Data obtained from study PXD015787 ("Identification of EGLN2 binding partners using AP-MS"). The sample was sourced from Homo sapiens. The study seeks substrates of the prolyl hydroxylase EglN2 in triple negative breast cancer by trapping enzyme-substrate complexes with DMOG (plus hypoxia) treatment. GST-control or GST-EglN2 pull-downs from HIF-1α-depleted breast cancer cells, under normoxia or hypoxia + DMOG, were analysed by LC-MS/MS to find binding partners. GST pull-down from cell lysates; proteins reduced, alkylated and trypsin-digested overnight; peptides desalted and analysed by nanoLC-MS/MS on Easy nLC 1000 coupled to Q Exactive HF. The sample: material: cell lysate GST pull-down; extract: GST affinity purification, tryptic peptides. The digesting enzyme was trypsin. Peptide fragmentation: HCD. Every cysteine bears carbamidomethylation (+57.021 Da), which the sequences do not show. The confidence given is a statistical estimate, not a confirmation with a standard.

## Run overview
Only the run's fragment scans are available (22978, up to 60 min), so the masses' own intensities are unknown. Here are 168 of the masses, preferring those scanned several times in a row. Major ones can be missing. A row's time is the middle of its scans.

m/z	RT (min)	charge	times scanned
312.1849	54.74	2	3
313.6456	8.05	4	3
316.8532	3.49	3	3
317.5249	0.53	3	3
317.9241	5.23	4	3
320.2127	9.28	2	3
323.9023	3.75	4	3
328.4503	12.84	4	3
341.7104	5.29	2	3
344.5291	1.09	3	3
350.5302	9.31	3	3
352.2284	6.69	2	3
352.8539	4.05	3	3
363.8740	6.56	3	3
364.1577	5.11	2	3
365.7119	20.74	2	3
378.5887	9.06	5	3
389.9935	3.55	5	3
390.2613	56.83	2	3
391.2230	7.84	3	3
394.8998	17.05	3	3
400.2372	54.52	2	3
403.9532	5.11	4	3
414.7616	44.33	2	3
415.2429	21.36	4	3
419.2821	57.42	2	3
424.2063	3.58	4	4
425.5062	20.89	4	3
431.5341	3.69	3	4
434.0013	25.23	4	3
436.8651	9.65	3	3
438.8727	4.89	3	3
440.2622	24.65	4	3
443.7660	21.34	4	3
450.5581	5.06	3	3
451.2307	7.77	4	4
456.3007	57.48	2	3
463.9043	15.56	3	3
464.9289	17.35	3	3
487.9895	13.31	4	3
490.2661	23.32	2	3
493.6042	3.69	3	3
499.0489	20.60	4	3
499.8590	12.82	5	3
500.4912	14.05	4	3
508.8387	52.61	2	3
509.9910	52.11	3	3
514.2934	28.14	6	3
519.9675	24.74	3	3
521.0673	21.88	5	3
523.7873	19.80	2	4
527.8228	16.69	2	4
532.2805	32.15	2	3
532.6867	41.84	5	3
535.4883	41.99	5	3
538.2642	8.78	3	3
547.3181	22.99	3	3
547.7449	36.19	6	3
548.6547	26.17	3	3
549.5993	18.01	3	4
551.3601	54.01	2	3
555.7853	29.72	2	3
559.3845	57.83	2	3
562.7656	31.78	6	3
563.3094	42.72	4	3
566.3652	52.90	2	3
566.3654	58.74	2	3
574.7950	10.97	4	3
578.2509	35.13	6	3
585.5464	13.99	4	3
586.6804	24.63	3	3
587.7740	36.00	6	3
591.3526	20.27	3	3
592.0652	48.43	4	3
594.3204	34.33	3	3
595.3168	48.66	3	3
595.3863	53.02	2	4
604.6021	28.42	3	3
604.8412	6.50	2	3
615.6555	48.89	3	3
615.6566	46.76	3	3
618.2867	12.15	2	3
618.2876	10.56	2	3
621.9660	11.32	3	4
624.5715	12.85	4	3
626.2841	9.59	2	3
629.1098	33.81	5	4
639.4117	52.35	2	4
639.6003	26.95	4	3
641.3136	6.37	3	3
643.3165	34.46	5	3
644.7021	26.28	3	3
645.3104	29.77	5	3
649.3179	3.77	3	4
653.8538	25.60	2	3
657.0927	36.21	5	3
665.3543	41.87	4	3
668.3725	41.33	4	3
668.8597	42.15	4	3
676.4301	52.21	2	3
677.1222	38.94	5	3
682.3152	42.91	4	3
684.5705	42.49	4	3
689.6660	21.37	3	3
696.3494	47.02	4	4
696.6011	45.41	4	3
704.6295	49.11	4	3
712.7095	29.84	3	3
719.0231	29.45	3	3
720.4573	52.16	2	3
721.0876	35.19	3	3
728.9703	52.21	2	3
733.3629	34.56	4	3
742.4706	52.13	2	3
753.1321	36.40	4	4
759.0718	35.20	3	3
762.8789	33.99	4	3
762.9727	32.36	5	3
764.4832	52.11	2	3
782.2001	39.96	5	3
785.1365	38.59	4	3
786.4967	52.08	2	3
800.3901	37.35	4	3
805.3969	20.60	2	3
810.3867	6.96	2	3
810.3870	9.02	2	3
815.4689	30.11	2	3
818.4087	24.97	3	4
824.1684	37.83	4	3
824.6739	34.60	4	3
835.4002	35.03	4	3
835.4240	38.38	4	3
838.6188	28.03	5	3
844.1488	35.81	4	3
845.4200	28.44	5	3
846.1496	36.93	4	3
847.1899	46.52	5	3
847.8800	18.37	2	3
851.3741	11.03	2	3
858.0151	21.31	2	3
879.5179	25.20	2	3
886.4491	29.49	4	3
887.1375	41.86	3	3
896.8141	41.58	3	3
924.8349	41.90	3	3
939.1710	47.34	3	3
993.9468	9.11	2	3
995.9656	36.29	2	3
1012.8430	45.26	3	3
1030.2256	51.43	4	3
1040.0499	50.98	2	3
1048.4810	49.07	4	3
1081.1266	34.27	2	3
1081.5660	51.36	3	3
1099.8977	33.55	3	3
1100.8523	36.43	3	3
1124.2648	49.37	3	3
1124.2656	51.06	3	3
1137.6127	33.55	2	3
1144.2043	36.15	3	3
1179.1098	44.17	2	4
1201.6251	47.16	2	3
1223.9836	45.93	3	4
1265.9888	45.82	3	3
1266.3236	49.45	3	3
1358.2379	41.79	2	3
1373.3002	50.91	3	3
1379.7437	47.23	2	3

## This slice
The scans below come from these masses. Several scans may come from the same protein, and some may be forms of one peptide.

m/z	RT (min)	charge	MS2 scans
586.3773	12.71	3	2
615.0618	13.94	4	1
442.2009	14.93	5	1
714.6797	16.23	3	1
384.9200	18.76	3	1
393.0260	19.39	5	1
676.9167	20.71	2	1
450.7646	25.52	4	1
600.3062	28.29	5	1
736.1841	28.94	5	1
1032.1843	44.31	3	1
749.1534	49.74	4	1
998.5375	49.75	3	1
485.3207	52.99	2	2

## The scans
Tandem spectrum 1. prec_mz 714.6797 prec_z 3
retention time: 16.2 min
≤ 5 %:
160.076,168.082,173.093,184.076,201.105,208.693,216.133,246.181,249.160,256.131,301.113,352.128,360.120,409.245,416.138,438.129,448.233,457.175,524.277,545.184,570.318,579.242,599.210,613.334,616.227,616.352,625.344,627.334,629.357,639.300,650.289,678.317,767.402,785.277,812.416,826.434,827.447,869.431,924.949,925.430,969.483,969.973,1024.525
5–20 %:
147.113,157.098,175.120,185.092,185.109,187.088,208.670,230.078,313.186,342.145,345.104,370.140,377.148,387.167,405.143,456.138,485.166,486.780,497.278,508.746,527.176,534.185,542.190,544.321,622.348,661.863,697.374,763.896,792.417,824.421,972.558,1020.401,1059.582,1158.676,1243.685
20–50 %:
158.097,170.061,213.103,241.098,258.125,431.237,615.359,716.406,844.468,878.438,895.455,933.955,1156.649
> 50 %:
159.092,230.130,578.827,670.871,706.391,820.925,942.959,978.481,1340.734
Suggested sequence: WAEDQNSLLKM[Oxidation]IRQEVK, carrying a calcium ion in place of two protons (+37.947 Da) at an undetermined site
Estimated confidence: uncertain, 40%
Not ruled out: none
Protein: RanBP2-like and GRIP domain-containing protein 3 (RGPD3, A6NKT7) (or a close relative), if the peptide is right
Assigned peaks: 159.092 -> immonium W, 942.959 -> y15 2+, 820.925 -> y13 2+, 230.130 -> a2, 978.481 -> y16 2+, 878.438 -> y14 2+, 258.125 -> b2, 933.955 -> y15-H2O 2+, 147.113 -> y1, 387.167 -> b3, 869.431 -> y14-H2O 2+, 969.483 -> y16-H2O 2+, 969.973 -> y16-NH3 2+, 246.181 -> y2, 812.416 -> y13-NH3 2+

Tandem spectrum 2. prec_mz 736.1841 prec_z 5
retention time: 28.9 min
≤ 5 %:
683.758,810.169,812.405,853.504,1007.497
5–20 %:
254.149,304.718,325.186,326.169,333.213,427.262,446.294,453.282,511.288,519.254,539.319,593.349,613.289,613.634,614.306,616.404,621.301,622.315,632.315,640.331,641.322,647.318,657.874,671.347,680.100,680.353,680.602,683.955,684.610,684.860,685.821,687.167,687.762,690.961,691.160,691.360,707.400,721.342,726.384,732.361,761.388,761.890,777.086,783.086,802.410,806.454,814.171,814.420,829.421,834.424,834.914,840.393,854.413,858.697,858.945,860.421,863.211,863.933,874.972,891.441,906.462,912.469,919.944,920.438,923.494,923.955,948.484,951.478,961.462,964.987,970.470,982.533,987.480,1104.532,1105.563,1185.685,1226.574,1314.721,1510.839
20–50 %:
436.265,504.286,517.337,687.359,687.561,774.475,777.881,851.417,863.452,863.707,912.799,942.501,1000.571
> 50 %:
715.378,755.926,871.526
Suggested sequence: LNPVGAKFDPYEHEALFHTPVEGKEPGTVALVSK
Estimated confidence: secure, 99%
Not ruled out: none
Protein: GrpE protein homolog 1, mitochondrial (GRPEL1, Q9HAV7)
Assigned peaks: 871.526 -> y9, 755.926 -> y15 2+, 436.265 -> y9 2+, 942.501 -> b9, 1000.571 -> y10, 517.337 -> y5, 774.475 -> y8, 504.286 -> y15 3+, 912.799 -> y25 3+ iso1, 427.262 -> y9-H2O 2+, 325.186 -> b3, 333.213 -> y3, 616.404 -> y6, 806.454 -> y16 2+, 1185.685 -> y12, 446.294 -> y4, 657.874 -> y13 2+, 834.914 -> b15 2+, 539.319 -> PGTVAL internal, 640.331 -> PVEGKE internal, 511.288 -> PVEGK internal, 453.282 -> PVGAK internal, 1314.721 -> y13, 1510.839 -> y15, 671.347 -> y31 5+, 912.469 -> y25 3+, 891.441 -> b16 2+, 254.149 -> PVG internal, 593.349 -> y12 2+, 326.169 -> PVE internal, 964.987 -> b17 2+, 874.972 -> y17 2+, 707.400 -> y14 2+, 987.480 -> b27 3+, 853.504 -> y9-H2O

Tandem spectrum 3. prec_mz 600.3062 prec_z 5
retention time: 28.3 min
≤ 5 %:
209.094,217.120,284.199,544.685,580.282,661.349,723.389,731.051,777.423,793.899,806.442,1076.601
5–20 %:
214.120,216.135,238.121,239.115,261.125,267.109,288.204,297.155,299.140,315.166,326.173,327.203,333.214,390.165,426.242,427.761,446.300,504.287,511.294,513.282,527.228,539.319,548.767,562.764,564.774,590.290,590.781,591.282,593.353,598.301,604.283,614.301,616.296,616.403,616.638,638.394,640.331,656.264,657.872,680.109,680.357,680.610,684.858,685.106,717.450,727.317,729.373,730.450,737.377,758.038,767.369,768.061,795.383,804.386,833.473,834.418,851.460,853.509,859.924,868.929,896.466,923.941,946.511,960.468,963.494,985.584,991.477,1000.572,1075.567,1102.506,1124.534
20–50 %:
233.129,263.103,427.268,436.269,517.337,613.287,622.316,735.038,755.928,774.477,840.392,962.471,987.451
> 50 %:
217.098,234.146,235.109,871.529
Relative to scan 2, the neutral mass is about 679.39 Da lighter. The peaks in common include scan 2's y9, y9 2+, y10, y12 2+, y13 2+, y15 2+, y15 3+ and y16 2+. Shifted by that mass: that scan's b9 to 263.103 (b2 here).
Suggested sequence: FDPYEHEALFHTPVEGKEPGTVALVSK
Estimated confidence: secure, 99%
Not ruled out: none
Protein: GrpE protein homolog 1, mitochondrial (GRPEL1, Q9HAV7)
Assigned peaks: 871.529 -> y9, 235.109 -> a2, 234.146 -> y2, 263.103 -> b2, 436.269 -> y9 2+, 755.928 -> y15 2+, 517.337 -> y5, 774.477 -> y8, 427.268 -> y9-H2O 2+, 1000.572 -> y10, 504.287 -> y15 3+, 539.319 -> PGTVAL internal, 640.331 -> PVEGKE internal, 616.403 -> y6, 333.214 -> y3, 527.228 -> PYEH internal, 297.155 -> EGK-H2O internal, 717.450 -> y7, 657.872 -> y13 2+, 326.173 -> PVE internal, 390.165 -> PYE internal, 446.300 -> y4, 1102.506 -> b9, 593.353 -> y12 2+, 315.166 -> EGK internal, 427.761 -> y9-NH3 2+, 511.294 -> PVEGK internal, 216.135 -> y2-H2O, 853.509 -> y9-H2O, 217.120 -> y2-NH3, 806.442 -> y16 2+, 284.199 -> VAL internal
Probable co-eluting peptide: VVQEDRFTTIHIQELACVSR [z=4] - 327.203 -> b3, 834.418 -> y7, 962.471 -> y8, 1075.567 -> y9

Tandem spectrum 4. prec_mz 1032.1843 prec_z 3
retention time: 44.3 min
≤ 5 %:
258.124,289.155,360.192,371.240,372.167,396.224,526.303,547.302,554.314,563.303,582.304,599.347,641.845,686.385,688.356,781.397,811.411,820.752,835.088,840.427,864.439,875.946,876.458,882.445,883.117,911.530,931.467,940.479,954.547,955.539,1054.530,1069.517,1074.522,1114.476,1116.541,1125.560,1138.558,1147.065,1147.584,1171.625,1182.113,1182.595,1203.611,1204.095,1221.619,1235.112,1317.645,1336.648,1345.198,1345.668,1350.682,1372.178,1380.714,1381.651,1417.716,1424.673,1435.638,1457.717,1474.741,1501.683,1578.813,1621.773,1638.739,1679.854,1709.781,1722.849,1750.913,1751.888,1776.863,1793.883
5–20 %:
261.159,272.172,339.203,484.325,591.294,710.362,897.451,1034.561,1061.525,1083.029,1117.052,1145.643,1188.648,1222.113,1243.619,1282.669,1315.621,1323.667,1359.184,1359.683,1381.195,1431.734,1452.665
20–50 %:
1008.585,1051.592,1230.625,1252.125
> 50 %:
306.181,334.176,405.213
Suggested sequence: no confident match

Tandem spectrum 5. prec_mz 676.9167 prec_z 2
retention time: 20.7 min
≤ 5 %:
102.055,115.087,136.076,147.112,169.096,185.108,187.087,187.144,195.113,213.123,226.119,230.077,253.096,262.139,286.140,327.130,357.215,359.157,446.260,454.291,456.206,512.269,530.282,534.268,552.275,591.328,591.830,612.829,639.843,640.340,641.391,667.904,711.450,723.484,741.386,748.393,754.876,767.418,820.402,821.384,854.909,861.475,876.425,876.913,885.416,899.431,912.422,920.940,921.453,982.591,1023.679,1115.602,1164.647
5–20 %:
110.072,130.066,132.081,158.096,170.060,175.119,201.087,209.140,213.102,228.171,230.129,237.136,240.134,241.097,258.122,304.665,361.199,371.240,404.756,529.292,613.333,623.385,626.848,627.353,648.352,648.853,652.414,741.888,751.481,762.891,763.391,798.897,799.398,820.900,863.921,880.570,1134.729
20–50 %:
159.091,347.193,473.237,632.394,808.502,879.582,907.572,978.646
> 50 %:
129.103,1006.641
Suggested sequence: TLRPALVGVVKEA
Estimated confidence: secure, 99%
Not ruled out: none
Protein: GrpE protein homolog 1, mitochondrial (GRPEL1, Q9HAV7)
Assigned peaks: 1006.641 -> b10, 907.572 -> b9, 978.646 -> a10, 808.502 -> b8, 632.394 -> b12 2+, 347.193 -> y3, 879.582 -> a9, 201.087 -> y2-H2O, 623.385 -> b12-H2O 2+, 404.756 -> b8 2+, 652.414 -> b6, 371.240 -> b3, 751.481 -> b7, 1134.729 -> b11, 446.260 -> y4, 667.904 -> prec-H2O 2+, 982.591 -> y10, 187.144 -> a2, 454.291 -> b9 2+, 102.055 -> immonium E, 723.484 -> a7, 357.215 -> VKE internal

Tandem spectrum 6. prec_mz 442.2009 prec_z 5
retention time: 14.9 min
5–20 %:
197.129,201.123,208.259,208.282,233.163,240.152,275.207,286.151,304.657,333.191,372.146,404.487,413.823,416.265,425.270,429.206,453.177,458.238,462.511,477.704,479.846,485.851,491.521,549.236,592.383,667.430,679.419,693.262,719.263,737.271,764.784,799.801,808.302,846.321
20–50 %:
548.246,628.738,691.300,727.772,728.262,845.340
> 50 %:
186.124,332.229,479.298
Suggested sequence: [Acetyl]-TERFDCHHCNESLFGKK
Estimated confidence: probable, 90%
Not ruled out: none
Protein: Four and a half LIM domains protein 2 (FHL2, Q14192)
Assigned peaks: 479.298 -> y4, 332.229 -> y3, 186.124 -> GK internal, 548.246 -> ERFD internal, 691.300 -> b5, 240.152 -> y4 2+, 592.383 -> y5, 799.801 -> b12-NH3 2+, 764.784 -> b11 2+, 333.191 -> FGK internal, 275.207 -> y2, 808.302 -> b12 2+, 679.419 -> y6, 286.151 -> ER internal, 429.206 -> b3, 201.123 -> SL internal

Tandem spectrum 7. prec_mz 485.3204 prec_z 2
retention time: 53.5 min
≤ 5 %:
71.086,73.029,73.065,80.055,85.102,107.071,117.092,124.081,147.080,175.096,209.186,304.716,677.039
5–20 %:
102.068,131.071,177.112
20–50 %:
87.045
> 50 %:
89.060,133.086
Suggested sequence: no reliable match

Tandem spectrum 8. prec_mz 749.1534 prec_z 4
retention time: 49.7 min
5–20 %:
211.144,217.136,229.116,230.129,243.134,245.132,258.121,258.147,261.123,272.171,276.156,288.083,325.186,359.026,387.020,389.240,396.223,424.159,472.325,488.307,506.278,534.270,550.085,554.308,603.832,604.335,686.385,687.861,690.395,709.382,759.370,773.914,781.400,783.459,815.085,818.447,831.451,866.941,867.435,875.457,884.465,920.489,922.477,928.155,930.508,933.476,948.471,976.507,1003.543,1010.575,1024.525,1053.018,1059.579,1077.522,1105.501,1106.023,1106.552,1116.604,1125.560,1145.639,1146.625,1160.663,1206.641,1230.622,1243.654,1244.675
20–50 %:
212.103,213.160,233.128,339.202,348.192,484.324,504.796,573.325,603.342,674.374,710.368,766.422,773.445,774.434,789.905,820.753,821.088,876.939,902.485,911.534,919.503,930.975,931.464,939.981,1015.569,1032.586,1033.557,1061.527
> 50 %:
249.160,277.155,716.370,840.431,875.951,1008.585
Suggested sequence: LVEEAKLYGIQAFCKDLLEVADVLEK
Estimated confidence: secure, 99%
Not ruled out: none
Protein: GrpE protein homolog 1, mitochondrial (GRPEL1, Q9HAV7)
Assigned peaks: 875.951 -> b15 2+, 674.374 -> y6, 902.485 -> y8, 773.445 -> y7, 213.160 -> b2, 603.342 -> y5, 1015.569 -> y9, 930.975 -> y16-NH3 2+, 766.422 -> b7-NH3, 1003.543 -> b9, 389.240 -> y3, 488.307 -> y4, 933.476 -> b16 2+, 686.385 -> y12 2+, 1243.654 -> y11, 276.156 -> y2, 884.465 -> y8-H2O, 875.457 -> y15 2+, 867.435 -> b15-NH3 2+, 1024.525 -> y18 2+, 1244.675 -> b11, 783.459 -> b7, 866.941 -> b15-H2O 2+, 258.147 -> y2-H2O

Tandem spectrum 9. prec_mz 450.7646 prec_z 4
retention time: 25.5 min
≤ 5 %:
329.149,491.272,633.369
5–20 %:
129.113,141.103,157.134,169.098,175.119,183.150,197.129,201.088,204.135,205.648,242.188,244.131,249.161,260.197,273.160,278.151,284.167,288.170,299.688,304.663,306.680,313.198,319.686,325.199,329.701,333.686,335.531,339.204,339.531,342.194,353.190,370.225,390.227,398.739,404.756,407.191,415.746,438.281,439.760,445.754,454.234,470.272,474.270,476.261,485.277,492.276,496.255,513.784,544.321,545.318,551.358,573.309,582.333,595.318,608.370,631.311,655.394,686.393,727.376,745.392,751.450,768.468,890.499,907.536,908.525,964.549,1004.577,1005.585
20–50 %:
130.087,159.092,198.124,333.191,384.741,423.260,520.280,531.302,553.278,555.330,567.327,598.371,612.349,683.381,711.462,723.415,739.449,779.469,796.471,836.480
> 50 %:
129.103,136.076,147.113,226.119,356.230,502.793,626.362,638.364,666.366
Suggested sequence: ELKPSQLLWFQLLGK
Estimated confidence: favoured, 65%
Not ruled out: none
Protein: Protein C3orf33 (C3orf33, Q6P1S2), if the peptide is right
Assigned peaks: 129.103 -> y1-H2O, 502.793 -> y8 2+, 147.113 -> y1, 683.381 -> b6, 130.087 -> y1-NH3, 779.469 -> y13 2+, 796.471 -> b7, 159.092 -> immonium W, 333.191 -> b6-H2O 2+, 555.330 -> b5, 768.468 -> a7, 398.739 -> b7 2+, 204.135 -> y2, 1005.585 -> y8 iso1, 1004.577 -> y8, 342.194 -> b6 2+, 390.227 -> b7-NH3 2+

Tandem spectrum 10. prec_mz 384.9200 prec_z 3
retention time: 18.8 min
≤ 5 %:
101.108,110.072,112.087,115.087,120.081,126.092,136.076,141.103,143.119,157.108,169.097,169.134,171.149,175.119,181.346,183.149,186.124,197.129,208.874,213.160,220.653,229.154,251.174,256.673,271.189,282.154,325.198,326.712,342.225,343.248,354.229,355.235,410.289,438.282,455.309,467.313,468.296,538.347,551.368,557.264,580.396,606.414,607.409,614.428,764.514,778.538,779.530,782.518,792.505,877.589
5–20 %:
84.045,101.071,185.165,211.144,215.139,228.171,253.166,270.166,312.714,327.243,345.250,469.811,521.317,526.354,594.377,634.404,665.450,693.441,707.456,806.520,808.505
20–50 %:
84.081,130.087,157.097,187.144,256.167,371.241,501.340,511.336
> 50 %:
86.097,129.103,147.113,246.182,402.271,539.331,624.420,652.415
Relative to scan 5, this peptide measures about 200.08 Da lighter. The peaks in common include that scan's b3, b6 and b8. Moved by the same mass: scan 5's y3 to 147.113 (y1 here), y4 to 246.182 (y2 here), y10 to 782.518 (y8 here).
Suggested sequence: TLRPALVGVVK
Estimated confidence: secure, 99%
Not ruled out: none
Protein: GrpE protein homolog 1, mitochondrial (GRPEL1, Q9HAV7)
Assigned peaks: 539.331 -> b5, 86.097 -> immonium L/I, 652.415 -> b6, 402.271 -> y4, 246.182 -> y2, 147.113 -> y1, 129.103 -> y1-H2O, 624.420 -> a6, 256.167 -> VGV internal, 187.144 -> a2, 501.340 -> y5, 130.087 -> y1-NH3, 511.336 -> a5, 84.081 -> immonium K-NH3, 371.241 -> b3, 157.097 -> VG internal, 526.354 -> y10 2+, 469.811 -> y9 2+, 228.171 -> y2-H2O, 634.404 -> b6-H2O, 521.317 -> b5-H2O, 345.250 -> y3, 270.166 -> b5 2+, 185.165 -> LV-CO internal, 808.505 -> b8, 215.139 -> b2, 355.235 -> VGVV internal, 186.124 -> b3 2+, 326.712 -> b6 2+, 614.428 -> y6, 112.087 -> immonium R-NH3, 782.518 -> y8, 213.160 -> LV internal, 325.198 -> RPA internal, 141.103 -> PA-CO internal, 251.174 -> y5 2+, 438.282 -> LRPA internal, 169.097 -> PA internal, 468.296 -> b4, 197.129 -> b2-H2O, 229.154 -> y2-NH3, 343.248 -> a3, 101.108 -> immonium K

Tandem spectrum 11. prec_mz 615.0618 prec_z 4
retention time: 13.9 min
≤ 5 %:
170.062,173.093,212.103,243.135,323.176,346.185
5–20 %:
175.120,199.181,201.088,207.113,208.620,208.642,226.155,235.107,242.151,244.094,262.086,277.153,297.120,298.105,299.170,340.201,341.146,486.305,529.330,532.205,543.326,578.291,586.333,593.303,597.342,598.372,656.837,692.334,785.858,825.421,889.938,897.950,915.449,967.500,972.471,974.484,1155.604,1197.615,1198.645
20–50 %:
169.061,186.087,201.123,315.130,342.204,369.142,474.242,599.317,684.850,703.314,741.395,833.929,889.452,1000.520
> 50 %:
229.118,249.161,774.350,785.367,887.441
Suggested sequence: unknown

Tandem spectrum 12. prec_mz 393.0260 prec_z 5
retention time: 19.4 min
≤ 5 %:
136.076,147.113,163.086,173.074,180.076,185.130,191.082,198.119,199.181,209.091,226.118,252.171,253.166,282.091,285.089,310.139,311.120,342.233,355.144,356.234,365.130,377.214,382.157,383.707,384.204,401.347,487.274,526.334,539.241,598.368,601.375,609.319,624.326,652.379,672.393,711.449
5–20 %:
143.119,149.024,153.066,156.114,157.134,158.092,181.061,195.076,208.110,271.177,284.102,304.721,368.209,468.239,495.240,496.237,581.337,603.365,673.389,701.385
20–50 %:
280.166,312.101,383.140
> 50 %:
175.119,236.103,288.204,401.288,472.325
Suggested sequence: not identified

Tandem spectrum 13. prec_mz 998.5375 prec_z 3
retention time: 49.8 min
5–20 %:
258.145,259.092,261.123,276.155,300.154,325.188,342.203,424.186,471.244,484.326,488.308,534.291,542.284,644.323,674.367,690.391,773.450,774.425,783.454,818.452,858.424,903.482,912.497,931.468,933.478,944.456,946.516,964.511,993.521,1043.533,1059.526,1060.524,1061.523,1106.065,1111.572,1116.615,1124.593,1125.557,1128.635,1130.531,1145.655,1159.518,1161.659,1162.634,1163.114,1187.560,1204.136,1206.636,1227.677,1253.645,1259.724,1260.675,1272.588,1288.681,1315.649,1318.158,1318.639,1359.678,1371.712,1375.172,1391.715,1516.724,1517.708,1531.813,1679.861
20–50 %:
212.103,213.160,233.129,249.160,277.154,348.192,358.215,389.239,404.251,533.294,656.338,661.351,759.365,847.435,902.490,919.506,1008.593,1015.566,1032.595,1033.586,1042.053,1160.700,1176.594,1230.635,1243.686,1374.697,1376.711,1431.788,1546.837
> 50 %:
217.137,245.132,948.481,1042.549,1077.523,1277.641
The same neutral mass as scan 8, in a different charge state and at about the same time. Recurring here: scan 8's b16 2+, y2, y3, y4, y6, y7, y8 and y9.
Suggested sequence: LVEEAKLYGIQAFCKDLLEVADVLEK
Estimated confidence: secure, 99%
Not ruled out: none
Protein: GrpE protein homolog 1, mitochondrial (GRPEL1, Q9HAV7)
Assigned peaks: 1243.686 -> y11, 902.490 -> y8, 1015.566 -> y9, 213.160 -> b2, 389.239 -> y3, 1162.634 -> y20 2+, 773.450 -> y7, 1227.677 -> b11-NH3, 1106.065 -> y19 2+, 674.367 -> y6, 258.145 -> y2-H2O, 342.203 -> b3, 471.244 -> b4, 1531.813 -> y13, 488.308 -> y4, 946.516 -> b8, 276.155 -> y2, 1253.645 -> b22 2+, 783.454 -> b7, 1128.635 -> y10, 542.284 -> b5, 1116.615 -> b10, 933.478 -> b16 2+
Probable co-eluting peptide: MLLADQGQSWKEEVVTVETWQEGSLK [z=3] - 245.132 -> b2, 358.215 -> b3, 404.251 -> y4, 533.294 -> y5, 661.351 -> y6, 847.435 -> y7, 944.456 -> b9, 948.481 -> y8, 1077.523 -> y9, 1130.531 -> b10, 1176.594 -> y10, 1277.641 -> y11, 1376.711 -> y12

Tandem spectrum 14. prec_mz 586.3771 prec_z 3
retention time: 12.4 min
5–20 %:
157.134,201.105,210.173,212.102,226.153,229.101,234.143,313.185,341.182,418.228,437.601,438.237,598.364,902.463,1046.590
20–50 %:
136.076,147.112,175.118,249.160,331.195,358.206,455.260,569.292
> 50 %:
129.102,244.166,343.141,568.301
Suggested sequence: unassigned

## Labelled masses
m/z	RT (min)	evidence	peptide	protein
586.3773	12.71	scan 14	not assigned	-
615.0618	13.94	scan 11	not assigned	-
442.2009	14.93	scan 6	[Acetyl]-TERFDCHHCNESLFGKK	FHL2
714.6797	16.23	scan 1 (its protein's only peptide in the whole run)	WAEDQNSLLKM[Oxidation]IRQEVK + a calcium ion in place of two protons (+37.947 Da) (site open) (only a guess)	RGPD3 (or a close relative), if the peptide is right (rests on one peptide)
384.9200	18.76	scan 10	TLRPALVGVVK	GRPEL1
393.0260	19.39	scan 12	not assigned	-
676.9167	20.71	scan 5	TLRPALVGVVKEA	GRPEL1
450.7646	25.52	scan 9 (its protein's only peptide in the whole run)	ELKPSQLLWFQLLGK (uncertain)	C3orf33, if the peptide is right (rests on one peptide)
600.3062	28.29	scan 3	FDPYEHEALFHTPVEGKEPGTVALVSK	GRPEL1
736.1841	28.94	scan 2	LNPVGAKFDPYEHEALFHTPVEGKEPGTVALVSK	GRPEL1
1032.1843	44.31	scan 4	not assigned	-
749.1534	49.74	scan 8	LVEEAKLYGIQAFCKDLLEVADVLEK	GRPEL1
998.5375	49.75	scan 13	LVEEAKLYGIQAFCKDLLEVADVLEK	GRPEL1
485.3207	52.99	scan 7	likely a PEG-type polymer or detergent, one of a series with steps of C2H4O	-

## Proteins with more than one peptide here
- Scans 2, 3, 5, 8, 10 and 13: 5 peptides of GrpE protein homolog 1, mitochondrial (GRPEL1, Q9HAV7). These scans cover residues 95-120, 163-196 and 205-217 of its 217 residues.